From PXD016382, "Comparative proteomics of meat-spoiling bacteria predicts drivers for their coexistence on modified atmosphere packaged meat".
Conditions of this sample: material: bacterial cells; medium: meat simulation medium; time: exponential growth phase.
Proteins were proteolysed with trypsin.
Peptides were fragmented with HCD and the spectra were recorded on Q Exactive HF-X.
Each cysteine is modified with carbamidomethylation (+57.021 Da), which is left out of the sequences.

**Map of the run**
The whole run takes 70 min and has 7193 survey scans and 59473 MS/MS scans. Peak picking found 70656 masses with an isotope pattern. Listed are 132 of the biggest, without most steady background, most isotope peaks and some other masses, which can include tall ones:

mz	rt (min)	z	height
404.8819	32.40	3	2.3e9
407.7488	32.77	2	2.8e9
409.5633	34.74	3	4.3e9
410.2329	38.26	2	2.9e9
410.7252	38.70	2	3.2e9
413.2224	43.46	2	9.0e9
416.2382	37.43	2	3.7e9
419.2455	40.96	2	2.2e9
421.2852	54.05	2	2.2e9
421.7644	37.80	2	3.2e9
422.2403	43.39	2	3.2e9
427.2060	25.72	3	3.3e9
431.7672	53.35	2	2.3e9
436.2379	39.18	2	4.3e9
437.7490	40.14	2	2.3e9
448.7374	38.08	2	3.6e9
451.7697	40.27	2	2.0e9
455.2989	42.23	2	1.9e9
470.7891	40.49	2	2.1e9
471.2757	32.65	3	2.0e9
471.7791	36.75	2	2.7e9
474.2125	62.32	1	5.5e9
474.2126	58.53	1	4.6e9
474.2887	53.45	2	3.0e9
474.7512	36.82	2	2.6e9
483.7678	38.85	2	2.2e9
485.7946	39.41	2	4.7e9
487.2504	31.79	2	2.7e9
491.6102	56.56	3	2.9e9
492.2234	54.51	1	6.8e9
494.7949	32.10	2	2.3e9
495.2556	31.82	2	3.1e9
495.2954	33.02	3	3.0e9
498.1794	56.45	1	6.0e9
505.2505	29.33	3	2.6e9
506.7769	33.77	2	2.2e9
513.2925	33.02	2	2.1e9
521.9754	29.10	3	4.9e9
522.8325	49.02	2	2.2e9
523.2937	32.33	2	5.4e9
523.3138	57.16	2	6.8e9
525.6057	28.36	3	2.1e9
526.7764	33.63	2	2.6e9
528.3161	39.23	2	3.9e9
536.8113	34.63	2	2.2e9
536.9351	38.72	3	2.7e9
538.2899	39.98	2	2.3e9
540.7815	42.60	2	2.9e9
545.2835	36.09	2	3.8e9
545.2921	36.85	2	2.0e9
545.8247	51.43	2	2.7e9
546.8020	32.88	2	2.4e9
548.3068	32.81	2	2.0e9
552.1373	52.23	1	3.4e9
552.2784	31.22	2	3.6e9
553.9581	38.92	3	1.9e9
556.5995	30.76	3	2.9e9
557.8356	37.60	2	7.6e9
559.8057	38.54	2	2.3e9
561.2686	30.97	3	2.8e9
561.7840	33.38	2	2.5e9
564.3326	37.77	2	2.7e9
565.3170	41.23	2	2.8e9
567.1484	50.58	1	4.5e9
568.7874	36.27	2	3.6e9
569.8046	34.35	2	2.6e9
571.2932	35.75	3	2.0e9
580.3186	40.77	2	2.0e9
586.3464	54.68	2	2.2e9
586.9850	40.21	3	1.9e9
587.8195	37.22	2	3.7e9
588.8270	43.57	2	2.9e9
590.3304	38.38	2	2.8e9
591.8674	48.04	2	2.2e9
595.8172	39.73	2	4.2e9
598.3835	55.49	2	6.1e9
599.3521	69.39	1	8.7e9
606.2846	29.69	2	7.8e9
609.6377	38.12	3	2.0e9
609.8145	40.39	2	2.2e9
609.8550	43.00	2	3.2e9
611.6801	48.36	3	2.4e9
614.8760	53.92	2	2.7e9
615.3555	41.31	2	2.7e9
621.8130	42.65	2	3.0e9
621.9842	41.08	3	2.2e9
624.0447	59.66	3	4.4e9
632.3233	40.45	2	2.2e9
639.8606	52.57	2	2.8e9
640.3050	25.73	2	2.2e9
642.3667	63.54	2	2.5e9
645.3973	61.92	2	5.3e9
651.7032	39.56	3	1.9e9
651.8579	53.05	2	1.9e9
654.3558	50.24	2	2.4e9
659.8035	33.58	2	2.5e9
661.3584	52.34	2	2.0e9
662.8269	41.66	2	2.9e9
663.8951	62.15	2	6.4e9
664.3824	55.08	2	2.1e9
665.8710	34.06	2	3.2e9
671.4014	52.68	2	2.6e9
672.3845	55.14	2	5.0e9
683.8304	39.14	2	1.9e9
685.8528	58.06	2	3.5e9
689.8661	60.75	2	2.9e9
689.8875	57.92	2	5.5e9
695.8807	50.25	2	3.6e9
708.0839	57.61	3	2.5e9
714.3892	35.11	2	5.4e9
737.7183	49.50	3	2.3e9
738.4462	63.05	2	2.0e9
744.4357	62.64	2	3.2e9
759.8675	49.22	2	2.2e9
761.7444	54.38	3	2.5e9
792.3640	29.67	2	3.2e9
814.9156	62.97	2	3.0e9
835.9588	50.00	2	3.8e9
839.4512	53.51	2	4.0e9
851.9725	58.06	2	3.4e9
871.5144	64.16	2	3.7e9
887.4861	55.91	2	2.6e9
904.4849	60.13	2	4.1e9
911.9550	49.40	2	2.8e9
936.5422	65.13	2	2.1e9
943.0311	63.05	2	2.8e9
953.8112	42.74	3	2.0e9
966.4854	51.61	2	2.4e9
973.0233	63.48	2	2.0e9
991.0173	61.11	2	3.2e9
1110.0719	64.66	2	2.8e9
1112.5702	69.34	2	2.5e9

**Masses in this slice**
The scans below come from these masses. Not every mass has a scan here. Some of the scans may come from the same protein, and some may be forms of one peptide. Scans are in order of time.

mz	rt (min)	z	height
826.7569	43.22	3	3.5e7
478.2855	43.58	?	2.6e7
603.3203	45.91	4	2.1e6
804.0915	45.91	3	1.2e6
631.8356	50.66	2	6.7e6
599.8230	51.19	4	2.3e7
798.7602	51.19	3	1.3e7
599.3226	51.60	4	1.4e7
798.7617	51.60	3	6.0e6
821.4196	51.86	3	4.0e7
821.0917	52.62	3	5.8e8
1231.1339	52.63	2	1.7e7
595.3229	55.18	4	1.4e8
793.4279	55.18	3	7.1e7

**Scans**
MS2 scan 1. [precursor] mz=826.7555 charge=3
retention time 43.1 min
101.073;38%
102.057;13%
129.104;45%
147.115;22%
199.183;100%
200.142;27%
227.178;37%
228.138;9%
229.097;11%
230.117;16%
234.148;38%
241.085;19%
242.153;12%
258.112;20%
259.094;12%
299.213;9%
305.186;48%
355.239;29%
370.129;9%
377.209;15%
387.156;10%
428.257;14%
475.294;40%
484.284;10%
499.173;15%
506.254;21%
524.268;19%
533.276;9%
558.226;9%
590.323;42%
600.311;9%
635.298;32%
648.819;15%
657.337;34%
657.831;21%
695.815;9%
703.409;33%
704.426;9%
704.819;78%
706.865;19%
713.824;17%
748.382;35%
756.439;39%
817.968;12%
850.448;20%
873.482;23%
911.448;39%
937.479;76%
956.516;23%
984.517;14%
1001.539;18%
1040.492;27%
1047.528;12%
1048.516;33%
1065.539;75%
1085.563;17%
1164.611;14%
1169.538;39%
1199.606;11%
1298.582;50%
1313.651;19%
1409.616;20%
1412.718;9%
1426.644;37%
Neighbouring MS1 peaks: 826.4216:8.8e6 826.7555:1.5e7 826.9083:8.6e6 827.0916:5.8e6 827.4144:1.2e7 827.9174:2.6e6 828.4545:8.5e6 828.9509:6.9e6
Annotated peaks:
y9+ 937.479
y10+ 1065.539
y3+ 305.186
y1-H2O+ 129.104
y6+ 590.323
y5+ 475.294
b7+ 756.439
y2+ 234.148
immonium Q 101.073
y7+ 703.409
y10-NH3+ 1048.516
b2+ 200.142
y9-CH4SO+ 873.482
b9+ 956.516
y1+ 147.115
y8+ 850.448
y10-H2O++ 524.268
b13++ 706.865
internal EE-H2O 241.085
b12+ 1313.651
y10-CH4SO+ 1001.539
b10+ 1085.563
internal TQ 230.117
b12-NH3++ 648.819
b4+ 428.257
y11+ 1164.611
immonium E 102.057
y10-H2O+ 1047.528
internal GLA 242.153
internal EE 259.094
internal NN 229.097
b11+ 1199.606
b13+ 1412.718
internal QV 228.138
y10++ 533.276
b11++ 600.311
b3+ 299.213
Plausible peptides: {"AKVETQVAEENNVQSM[Oxidation]IDGLASK selected as M+1": "99%"}

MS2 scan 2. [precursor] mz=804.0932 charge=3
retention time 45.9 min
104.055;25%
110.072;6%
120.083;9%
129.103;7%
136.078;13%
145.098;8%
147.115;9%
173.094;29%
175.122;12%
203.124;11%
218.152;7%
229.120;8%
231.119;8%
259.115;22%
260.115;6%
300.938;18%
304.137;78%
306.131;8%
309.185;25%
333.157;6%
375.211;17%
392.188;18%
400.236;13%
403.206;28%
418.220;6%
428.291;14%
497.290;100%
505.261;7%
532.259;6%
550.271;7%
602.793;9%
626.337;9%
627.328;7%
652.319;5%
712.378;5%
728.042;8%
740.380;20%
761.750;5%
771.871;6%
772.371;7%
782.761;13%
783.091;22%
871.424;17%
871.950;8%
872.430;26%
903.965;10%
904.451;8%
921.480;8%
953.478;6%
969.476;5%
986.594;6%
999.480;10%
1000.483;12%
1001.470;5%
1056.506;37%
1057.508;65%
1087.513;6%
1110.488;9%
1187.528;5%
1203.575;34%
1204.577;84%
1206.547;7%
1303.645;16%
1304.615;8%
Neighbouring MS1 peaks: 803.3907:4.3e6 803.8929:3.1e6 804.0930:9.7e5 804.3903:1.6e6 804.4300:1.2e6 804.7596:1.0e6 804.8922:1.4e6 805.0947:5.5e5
Annotated peaks:
immonium M 104.055
b3+ 392.188
y4+ 428.291
immonium Y 136.078
y16++ 903.965
b8-NH3+ 999.480
y1+ 147.115
b2+ 229.120
y2+ 218.152
b4+ 505.261
b11-H2O++ 627.328
y1-H2O+ 129.103
y17++ 953.478
b9+ 1087.513
immonium H 110.072
y8+ 969.476
y6+ 712.378
Plausible peptides: {"IDYIVHQM[Oxidation]ALAGLEQHM[Oxidation]PLAK": "99%"}
Probably co-isolated: TAMVFGQMNEPPGAR, 2+, precursor 803.39. Ions: b2+ 173.094, y1+ 175.122, b3+ 304.137, y4+ 400.236, b4+ 403.206, y5+ 497.290, b5+ 550.271

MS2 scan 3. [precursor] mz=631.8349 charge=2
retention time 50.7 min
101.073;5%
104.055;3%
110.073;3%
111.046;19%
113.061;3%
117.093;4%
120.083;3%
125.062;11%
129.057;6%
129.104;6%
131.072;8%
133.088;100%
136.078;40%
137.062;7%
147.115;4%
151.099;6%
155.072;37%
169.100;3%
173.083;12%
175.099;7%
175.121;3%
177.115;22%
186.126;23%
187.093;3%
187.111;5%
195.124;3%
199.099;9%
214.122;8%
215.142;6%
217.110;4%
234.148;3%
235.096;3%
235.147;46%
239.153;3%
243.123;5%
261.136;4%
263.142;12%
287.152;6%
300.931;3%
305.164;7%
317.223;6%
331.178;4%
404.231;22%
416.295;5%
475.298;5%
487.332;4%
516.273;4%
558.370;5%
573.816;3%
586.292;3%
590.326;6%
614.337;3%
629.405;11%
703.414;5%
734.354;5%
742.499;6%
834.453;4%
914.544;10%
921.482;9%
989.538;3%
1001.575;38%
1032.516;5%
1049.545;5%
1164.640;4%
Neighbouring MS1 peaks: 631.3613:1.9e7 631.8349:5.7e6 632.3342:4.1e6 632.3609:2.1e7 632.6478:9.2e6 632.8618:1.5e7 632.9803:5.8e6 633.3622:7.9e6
Annotated peaks:
a2+ 186.126
y9+ 921.482
b2+ 214.122
y6-NH3++ 287.152
y6+ 590.326
y1-H2O+ 129.104
y10+ 1049.545
y5+ 475.298
y7+ 703.414
y10-NH3+ 1032.516
immonium Q 101.073
y10-H2O++ 516.273
y1+ 147.115
y8+ 834.453
y2+ 234.148
immonium M 104.055
Plausible peptides: {"NVQSMIDGLASK": "85%"}

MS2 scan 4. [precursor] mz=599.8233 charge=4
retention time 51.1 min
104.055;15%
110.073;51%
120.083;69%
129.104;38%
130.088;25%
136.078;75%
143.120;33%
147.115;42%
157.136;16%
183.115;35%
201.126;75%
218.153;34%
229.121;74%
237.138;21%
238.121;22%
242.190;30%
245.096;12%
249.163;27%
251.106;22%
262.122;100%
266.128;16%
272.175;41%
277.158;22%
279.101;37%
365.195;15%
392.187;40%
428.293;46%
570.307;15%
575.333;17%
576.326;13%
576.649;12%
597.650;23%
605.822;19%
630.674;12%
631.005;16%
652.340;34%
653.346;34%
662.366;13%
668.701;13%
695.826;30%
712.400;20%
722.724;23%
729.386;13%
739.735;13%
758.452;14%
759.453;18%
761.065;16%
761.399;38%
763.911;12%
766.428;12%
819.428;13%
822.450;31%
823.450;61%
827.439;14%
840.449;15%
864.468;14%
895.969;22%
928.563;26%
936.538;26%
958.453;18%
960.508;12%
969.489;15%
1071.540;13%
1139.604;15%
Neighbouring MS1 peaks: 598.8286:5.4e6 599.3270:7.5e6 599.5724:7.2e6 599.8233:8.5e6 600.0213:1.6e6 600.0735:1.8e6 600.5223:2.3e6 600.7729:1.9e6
Annotated peaks:
immonium Y 136.078
a2+ 201.126
b2+ 229.121
immonium H 110.073
y4+ 428.293
y1+ 147.115
b3+ 392.187
y1-H2O+ 129.104
y20+++ isotope 761.399
internal DY 279.101
y2+ 218.153
internal YI-CO 249.163
y1-NH3+ 130.088
y16+++ 597.650
y19+++ 722.724
internal DY-CO 251.106
internal YI 277.158
y16++ 895.969
internal VH 237.138
y6+ 712.400
y11++ 605.822
y5+ 575.333
y20+++ 761.065
y17+++ isotope 631.005
internal HQ 266.128
internal VHQ 365.195
y10++ 570.307
immonium M 104.055
y10+ 1139.604
y8+ 969.489
y7+ 840.449
y15++ 827.439
y12++ 662.366
b9+ 1071.540
y17+++ 630.674
Plausible peptides: {"IDYIVHQMALAGLEQHM[Oxidation]PLAK selected as M+2": "98%"}

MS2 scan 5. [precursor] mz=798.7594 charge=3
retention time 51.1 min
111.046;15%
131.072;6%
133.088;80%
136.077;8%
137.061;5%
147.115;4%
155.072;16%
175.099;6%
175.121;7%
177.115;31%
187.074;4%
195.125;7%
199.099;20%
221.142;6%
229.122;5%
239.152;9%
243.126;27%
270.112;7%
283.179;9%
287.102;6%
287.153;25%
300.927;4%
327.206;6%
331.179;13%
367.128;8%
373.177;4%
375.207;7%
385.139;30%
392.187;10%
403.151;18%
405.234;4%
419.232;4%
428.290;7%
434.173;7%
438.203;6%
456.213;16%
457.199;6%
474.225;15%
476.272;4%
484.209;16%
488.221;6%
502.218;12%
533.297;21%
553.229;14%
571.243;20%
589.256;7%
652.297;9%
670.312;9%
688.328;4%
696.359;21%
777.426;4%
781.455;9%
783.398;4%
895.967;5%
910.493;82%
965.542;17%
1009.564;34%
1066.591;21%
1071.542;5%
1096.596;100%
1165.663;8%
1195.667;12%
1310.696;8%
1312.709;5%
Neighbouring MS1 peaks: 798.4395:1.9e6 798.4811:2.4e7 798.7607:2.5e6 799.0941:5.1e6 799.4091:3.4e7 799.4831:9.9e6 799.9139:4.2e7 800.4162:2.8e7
Against scan 2, the neutral mass is about 16.00 Da lighter. Recurring here: that scan's b2+, b3+, y1+ and y4+. Shifted by that mass, divided by the ion's charge: that scan's y16++ to 895.967.
Annotated peaks:
b3+ 392.187
immonium Y 136.077
y4+ 428.290
b9+ 1071.542
b2+ 229.122
y16++ 895.967
precursor-CH4SO+++ 777.426
y1+ 147.115
Plausible peptides: {"IDYIVHQMALAGLEQHM[Oxidation]PLAK": "80%", "IDYIVHQM[Oxidation]ALAGLEQHMPLAK": "10%"}
The doubt is over which residue is modified.
Probably co-isolated: EGTDVSVITYGAMVR, 2+, precursor 799.41. Ions: y1+ 175.121, b2+ 187.074, b4+ 403.151, y3+ 405.234, y4+ 476.272, b5+ 502.218, y5+ 533.297, b6+ 589.256, b7+ 688.328, y6+ 696.359, y8+ 910.493, y9+ 1009.564, y10+ 1096.596, y11+ 1195.667, y12+ 1310.696

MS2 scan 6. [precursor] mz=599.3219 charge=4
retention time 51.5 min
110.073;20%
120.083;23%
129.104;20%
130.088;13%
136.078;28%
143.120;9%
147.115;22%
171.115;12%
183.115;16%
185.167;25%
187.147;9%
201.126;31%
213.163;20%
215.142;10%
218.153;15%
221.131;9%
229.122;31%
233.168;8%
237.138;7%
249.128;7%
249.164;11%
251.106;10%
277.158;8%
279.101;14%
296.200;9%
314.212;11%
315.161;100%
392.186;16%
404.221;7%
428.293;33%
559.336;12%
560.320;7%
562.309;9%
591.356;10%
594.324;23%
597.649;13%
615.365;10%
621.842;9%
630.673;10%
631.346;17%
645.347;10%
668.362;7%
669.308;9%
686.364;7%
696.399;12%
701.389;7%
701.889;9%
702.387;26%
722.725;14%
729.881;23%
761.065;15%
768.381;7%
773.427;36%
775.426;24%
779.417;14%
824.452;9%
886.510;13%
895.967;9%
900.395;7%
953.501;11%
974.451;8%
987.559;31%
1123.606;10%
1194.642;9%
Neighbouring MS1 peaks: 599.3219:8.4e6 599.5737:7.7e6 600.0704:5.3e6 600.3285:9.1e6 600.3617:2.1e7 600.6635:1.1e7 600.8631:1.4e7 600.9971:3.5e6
Relative to scan 2, the neutral mass is about 16.00 Da lighter. Recurring here: scan 2's b2+, b3+, y1+, y2+ and y4+. Moved by the same mass, divided by the ion's charge: scan 2's y16++ to 895.967.
Annotated peaks:
y4+ 428.293
a2+ 201.126
b2+ 229.122
immonium Y 136.078
y1+ 147.115
immonium H 110.073
y1-H2O+ 129.104
b3+ 392.186
y2+ 218.153
y20+++ 761.065
y19+++ 722.725
y16+++ 597.649
y1-NH3+ 130.088
y5+ 559.336
y6+ 696.399
y3-NH3+ 314.212
y8+ 953.501
y10+ 1123.606
y17+++ 630.673
y11+ 1194.642
y10++ 562.309
y7+ 824.452
y16++ 895.967
y18+++ 668.362
y7-NH3++ 404.221
Plausible peptides: {"IDYIVHQM[Oxidation]ALAGLEQHMPLAK": "99%"}

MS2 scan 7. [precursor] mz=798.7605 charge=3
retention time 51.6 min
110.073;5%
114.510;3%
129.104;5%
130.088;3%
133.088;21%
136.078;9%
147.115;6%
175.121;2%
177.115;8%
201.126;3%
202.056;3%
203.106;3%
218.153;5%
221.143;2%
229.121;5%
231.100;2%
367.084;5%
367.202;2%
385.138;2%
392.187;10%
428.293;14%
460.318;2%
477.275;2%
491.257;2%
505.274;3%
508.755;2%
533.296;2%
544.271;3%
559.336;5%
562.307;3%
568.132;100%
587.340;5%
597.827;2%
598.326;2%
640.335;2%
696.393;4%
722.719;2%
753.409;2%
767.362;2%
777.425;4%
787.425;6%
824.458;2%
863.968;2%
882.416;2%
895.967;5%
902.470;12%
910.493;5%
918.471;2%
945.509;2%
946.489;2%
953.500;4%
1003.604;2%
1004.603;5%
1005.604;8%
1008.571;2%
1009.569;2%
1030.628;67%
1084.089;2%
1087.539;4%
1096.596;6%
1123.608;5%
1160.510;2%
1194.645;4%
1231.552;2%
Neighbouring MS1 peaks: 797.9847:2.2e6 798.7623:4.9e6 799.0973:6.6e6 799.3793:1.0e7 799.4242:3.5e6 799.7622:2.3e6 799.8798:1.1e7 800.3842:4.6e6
Same neutral mass as scan 6, in a different charge state and at about the same time. Recurring here: scan 6's y6+, y7+, y8+, y10+, y10++, y11+, y16++ and y19+++.
Annotated peaks:
y4+ 428.293
b3+ 392.187
immonium Y 136.078
y1+ 147.115
b2+ 229.121
y1-H2O+ 129.104
y2+ 218.153
immonium H 110.073
y16++ 895.967
y10+ 1123.608
y5+ 559.336
y6+ 696.393
y11+ 1194.645
y8+ 953.500
precursor-CH4SO+++ 777.425
b9+ 1087.539
b9++ 544.271
y1-NH3+ 130.088
a2+ 201.126
b4+ 505.274
y10++ 562.307
y17++ 945.509
y7+ 824.458
a4+ 477.275
b8++ 508.755
y16-CH4SO++ 863.968
y19+++ 722.719
y11++ isotope 598.326
internal DYIV 491.257
y11++ 597.827
b16++ 918.471
Plausible peptides: {"IDYIVHQM[Oxidation]ALAGLEQHMPLAK": "99%"}
Probably co-isolated: EGTDVSVITYGAMVR, 2+, precursor 799.41. Ions: y1+ 175.121, y5+ 533.296, y8+ 910.493, y9+ 1009.569, y10+ 1096.596

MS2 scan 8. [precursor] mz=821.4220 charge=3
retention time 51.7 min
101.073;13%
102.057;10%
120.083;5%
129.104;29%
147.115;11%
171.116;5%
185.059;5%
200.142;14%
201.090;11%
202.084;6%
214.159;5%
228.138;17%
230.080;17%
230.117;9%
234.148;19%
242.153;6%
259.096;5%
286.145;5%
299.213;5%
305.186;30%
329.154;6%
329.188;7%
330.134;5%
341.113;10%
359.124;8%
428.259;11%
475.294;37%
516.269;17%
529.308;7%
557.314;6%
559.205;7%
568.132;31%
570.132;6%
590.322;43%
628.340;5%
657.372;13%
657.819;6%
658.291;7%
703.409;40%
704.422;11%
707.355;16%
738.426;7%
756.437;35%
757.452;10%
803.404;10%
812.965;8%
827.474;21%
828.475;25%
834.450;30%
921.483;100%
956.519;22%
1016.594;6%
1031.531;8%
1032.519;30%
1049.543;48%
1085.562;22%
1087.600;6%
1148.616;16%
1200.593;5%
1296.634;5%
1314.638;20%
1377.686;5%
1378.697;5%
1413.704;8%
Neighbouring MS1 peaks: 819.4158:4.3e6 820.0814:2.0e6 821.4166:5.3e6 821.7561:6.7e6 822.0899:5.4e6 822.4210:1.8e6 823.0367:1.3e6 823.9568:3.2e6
Compared with scan 3, the neutral mass is about 1199.59 Da heavier. Recurring here: that scan's y1+, y2+, y5+, y6+, y7+, y8+, y9+ and y10+. Shifted by that mass: scan 3's b2+ to 1413.704 (b13+ here).
Annotated peaks:
y9+ 921.483
y10+ 1049.543
y6+ 590.322
y7+ 703.409
y5+ 475.294
b7+ 756.437
y3+ 305.186
y10-NH3+ 1032.519
y8+ 834.450
y1-H2O+ 129.104
b10+ 1085.562
b9+ 956.519
b8+ 827.474
b12+ 1314.638
y2+ 234.148
internal N[Deamidated]N 230.080
y10-H2O++ 516.269
internal QV 228.138
y11+ 1148.616
b13++ 707.355
b2+ 200.142
b6+ 657.372
immonium Q 101.073
internal AE 201.090
y1+ 147.115
b4+ 428.259
internal EN[Deamidated]N-H2O 341.113
immonium E 102.057
internal TQ 230.117
internal EN[Deamidated]N 359.124
y10-H2O+ 1031.531
b13+ 1413.704
b6++ 329.188
b5+ 529.308
b7-H2O+ 738.426
b12++ 657.819
internal GLA 242.153
internal N[Deamidated]N-CO 202.084
b11+ 1200.593
b3+ 299.213
internal AEE 330.134
internal VA 171.116
internal IDG 286.145
internal EE 259.096
y13+ isotope 1378.697
y13+ 1377.686
b12-H2O+ 1296.634
Plausible peptides: {"AKVETQVAEEN[Deamidated]NVQSMIDGLASK": "95%"}

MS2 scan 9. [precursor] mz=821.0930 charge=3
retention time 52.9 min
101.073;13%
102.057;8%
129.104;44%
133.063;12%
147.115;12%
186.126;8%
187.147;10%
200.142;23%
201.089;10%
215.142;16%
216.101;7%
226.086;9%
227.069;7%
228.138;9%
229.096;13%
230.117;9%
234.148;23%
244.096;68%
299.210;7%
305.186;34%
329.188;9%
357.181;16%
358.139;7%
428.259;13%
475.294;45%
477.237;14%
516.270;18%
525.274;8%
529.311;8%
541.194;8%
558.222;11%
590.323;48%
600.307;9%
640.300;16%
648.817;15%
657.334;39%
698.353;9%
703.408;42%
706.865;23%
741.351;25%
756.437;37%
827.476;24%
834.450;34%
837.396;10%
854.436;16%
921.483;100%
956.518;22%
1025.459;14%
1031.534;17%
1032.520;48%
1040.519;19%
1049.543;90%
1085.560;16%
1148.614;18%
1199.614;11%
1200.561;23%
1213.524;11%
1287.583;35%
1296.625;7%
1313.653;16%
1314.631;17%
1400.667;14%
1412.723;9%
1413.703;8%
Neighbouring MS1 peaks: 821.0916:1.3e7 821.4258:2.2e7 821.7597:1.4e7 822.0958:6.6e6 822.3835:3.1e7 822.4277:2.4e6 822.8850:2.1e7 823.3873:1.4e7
Against scan 8, the neutral mass is about 0.99 Da lighter. Shared peaks include that scan's y3+, y5+, y6+, y7+, y8+, y9+, y10+ and y11+. Shifted by that mass, divided by the ion's charge: scan 8's b11+ to 1199.614, b12+ to 1313.653, b12++ to 657.334, b13+ to 1412.723, b13++ to 706.865.
Annotated peaks:
y9+ 921.483
y10+ 1049.543
internal EN 244.096
y6+ 590.323
y10-NH3+ 1032.520
y5+ 475.294
y1-H2O+ 129.104
y7+ 703.408
b12++ 657.334
b7+ 756.437
y3+ 305.186
y8+ 834.450
b8+ 827.476
b2+ 200.142
y2+ 234.148
b13++ 706.865
b9+ 956.518
y11+ 1148.614
y10-H2O++ 516.270
y10-H2O+ 1031.534
internal DGLA 357.181
b10+ 1085.560
b12+ 1313.653
b12-NH3++ 648.817
internal NN 229.096
b4+ 428.259
immonium Q 101.073
y1+ 147.115
b11+ 1199.614
internal AE 201.089
b13+ 1412.723
internal EN-H2O 226.086
b11++ 600.307
internal TQ 230.117
b6++ 329.188
internal QV 228.138
b13-NH3++ 698.353
immonium E 102.057
b5+ 529.311
y10++ 525.274
internal ENN 358.139
internal QS 216.101
b12-NH3+ 1296.625
b3+ 299.210
Plausible peptides: {"AKVETQVAEENNVQSMIDGLASK": "99%"}

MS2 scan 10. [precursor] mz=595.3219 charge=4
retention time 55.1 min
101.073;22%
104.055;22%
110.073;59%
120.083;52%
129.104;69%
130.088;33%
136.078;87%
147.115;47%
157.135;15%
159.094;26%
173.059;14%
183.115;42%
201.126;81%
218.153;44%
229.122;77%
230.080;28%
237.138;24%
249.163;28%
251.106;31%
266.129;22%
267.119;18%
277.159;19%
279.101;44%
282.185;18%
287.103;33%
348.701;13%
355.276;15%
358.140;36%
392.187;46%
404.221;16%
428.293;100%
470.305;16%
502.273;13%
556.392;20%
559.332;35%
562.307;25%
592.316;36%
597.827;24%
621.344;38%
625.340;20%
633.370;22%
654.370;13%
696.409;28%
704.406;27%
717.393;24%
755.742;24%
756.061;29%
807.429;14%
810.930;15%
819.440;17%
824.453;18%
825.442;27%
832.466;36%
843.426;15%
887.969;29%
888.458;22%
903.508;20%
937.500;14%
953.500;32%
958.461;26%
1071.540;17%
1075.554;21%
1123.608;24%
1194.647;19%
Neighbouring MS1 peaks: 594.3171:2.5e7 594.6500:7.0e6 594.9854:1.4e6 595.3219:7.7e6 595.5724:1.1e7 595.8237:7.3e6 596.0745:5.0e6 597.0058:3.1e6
Relative to scan 6, the neutral mass is about 16.00 Da lighter. Recurring here: that scan's y2+, y4+, y5+, y7+, y8+, y10+, y10++ and y11+. Shifted by that mass, divided by the ion's charge: scan 6's y16++ to 887.969, y16+++ to 592.316, y17+++ to 625.340, y19+++ to 717.393.
Annotated peaks:
y4+ 428.293
immonium Y 136.078
a2+ 201.126
b2+ 229.122
y1-H2O+ 129.104
immonium H 110.073
y1+ 147.115
b3+ 392.187
y2+ 218.153
internal DY 279.101
y16+++ 592.316
y5+ 559.332
y1-NH3+ 130.088
y8+ 953.500
internal DY-CO 251.106
y16++ 887.969
internal YI-CO 249.163
y10++ 562.307
y11++ 597.827
y19+++ 717.393
internal VH 237.138
y10+ 1123.608
immonium Q 101.073
immonium M 104.055
internal HQ 266.129
y17+++ 625.340
y11+ 1194.647
internal YI 277.159
y7+ 824.453
internal PLA 282.185
b9+ 1071.540
y15++ 819.440
y7-NH3++ 404.221
y15-NH3++ 810.930
y7-NH3+ 807.429
y17++ 937.500
y6++ 348.701
y12++ 654.370
Plausible peptides: {"IDYIVHQMALAGLEQHMPLAK": "99%"}

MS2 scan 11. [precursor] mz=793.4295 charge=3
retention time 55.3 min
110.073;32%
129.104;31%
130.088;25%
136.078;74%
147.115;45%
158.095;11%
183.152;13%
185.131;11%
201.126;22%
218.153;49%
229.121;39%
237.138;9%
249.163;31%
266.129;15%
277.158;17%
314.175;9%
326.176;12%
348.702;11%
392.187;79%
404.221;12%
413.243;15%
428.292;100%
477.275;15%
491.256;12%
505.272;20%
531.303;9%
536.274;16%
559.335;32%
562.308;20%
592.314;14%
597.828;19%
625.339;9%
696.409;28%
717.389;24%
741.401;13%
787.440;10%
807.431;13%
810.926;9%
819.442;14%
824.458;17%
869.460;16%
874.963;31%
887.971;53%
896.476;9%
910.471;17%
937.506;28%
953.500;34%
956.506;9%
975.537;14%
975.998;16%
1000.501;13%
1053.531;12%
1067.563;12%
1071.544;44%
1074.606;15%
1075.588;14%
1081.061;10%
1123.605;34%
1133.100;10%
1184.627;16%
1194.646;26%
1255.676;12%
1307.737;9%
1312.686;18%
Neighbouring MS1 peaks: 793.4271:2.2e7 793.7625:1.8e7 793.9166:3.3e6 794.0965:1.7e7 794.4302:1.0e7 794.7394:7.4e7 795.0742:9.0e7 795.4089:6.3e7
Same neutral mass as scan 10, at another charge and at about the same time. Shared peaks include scan 10's y10+, y10++, y11+, y11++, y15++, y16++, y17++ and y19+++.
Annotated peaks:
y4+ 428.292
b3+ 392.187
immonium Y 136.078
y16++ 887.971
y2+ 218.153
y1+ 147.115
b9+ 1071.544
b2+ 229.121
y10+ 1123.605
y8+ 953.500
immonium H 110.073
y5+ 559.335
internal YI-CO 249.163
y1-H2O+ 129.104
y17++ 937.506
y11+ 1194.646
y1-NH3+ 130.088
y19+++ 717.389
a2+ 201.126
y10++ 562.308
b4+ 505.272
y11++ 597.828
b12+ 1312.686
internal YI 277.158
y7+ 824.458
b16++ 910.471
b10+ 1184.627
b17++ 975.998
b7+ 869.460
b9++ 536.274
a4+ 477.275
internal HQ 266.129
y15++ 819.442
y19++ 1075.588
b8+ 1000.501
b6+ 741.401
y7-NH3+ 807.431
internal DYIV 491.256
y7-NH3++ 404.221
b9-H2O+ 1053.531
b11+ 1255.676
y6++ 348.702
internal AL 185.131
y20++ 1133.100
b19++ 1081.061
internal VH 237.138
y15-NH3++ 810.926
y12+ 1307.737
Plausible peptides: {"IDYIVHQMALAGLEQHMPLAK": "99%"}

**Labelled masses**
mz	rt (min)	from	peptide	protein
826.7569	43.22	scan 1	AKVETQVAEENNVQSM[Oxidation]IDGLASK selected as M+1	Aldehyde-alcohol dehydrogenase (A0A2R8A1J6)
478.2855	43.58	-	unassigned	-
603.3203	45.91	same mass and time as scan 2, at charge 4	IDYIVHQM[Oxidation]ALAGLEQHM[Oxidation]PLAK	Aldehyde-alcohol dehydrogenase (A0A2R8A1J6)
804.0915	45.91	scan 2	IDYIVHQM[Oxidation]ALAGLEQHM[Oxidation]PLAK	Aldehyde-alcohol dehydrogenase (A0A2R8A1J6)
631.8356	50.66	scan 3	NVQSMIDGLASK	Aldehyde-alcohol dehydrogenase (A0A2R8A1J6)
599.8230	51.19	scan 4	IDYIVHQMALAGLEQHM[Oxidation]PLAK selected as M+2	Aldehyde-alcohol dehydrogenase (A0A2R8A1J6)
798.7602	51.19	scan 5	IDYIVHQMALAGLEQHM[Oxidation]PLAK (site uncertain)	Aldehyde-alcohol dehydrogenase (A0A2R8A1J6)
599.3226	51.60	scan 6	IDYIVHQM[Oxidation]ALAGLEQHMPLAK	Aldehyde-alcohol dehydrogenase (A0A2R8A1J6)
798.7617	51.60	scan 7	IDYIVHQM[Oxidation]ALAGLEQHMPLAK	Aldehyde-alcohol dehydrogenase (A0A2R8A1J6)
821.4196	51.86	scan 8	AKVETQVAEEN[Deamidated]NVQSMIDGLASK	Aldehyde-alcohol dehydrogenase (A0A2R8A1J6)
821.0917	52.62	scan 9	AKVETQVAEENNVQSMIDGLASK	Aldehyde-alcohol dehydrogenase (A0A2R8A1J6)
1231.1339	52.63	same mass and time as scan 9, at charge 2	AKVETQVAEENNVQSMIDGLASK	Aldehyde-alcohol dehydrogenase (A0A2R8A1J6)
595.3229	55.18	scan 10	IDYIVHQMALAGLEQHMPLAK	Aldehyde-alcohol dehydrogenase (A0A2R8A1J6)
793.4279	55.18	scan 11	IDYIVHQMALAGLEQHMPLAK	Aldehyde-alcohol dehydrogenase (A0A2R8A1J6)

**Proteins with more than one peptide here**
- Scans 1, 2, 3, 4, 5, 6, 7, 8, 9, 10 and 11: 3 peptides of Aldehyde-alcohol dehydrogenase (CKN69_12380, A0A2R8A1J6). These scans cover residues 4-26 and 42-62 of its 867 residues.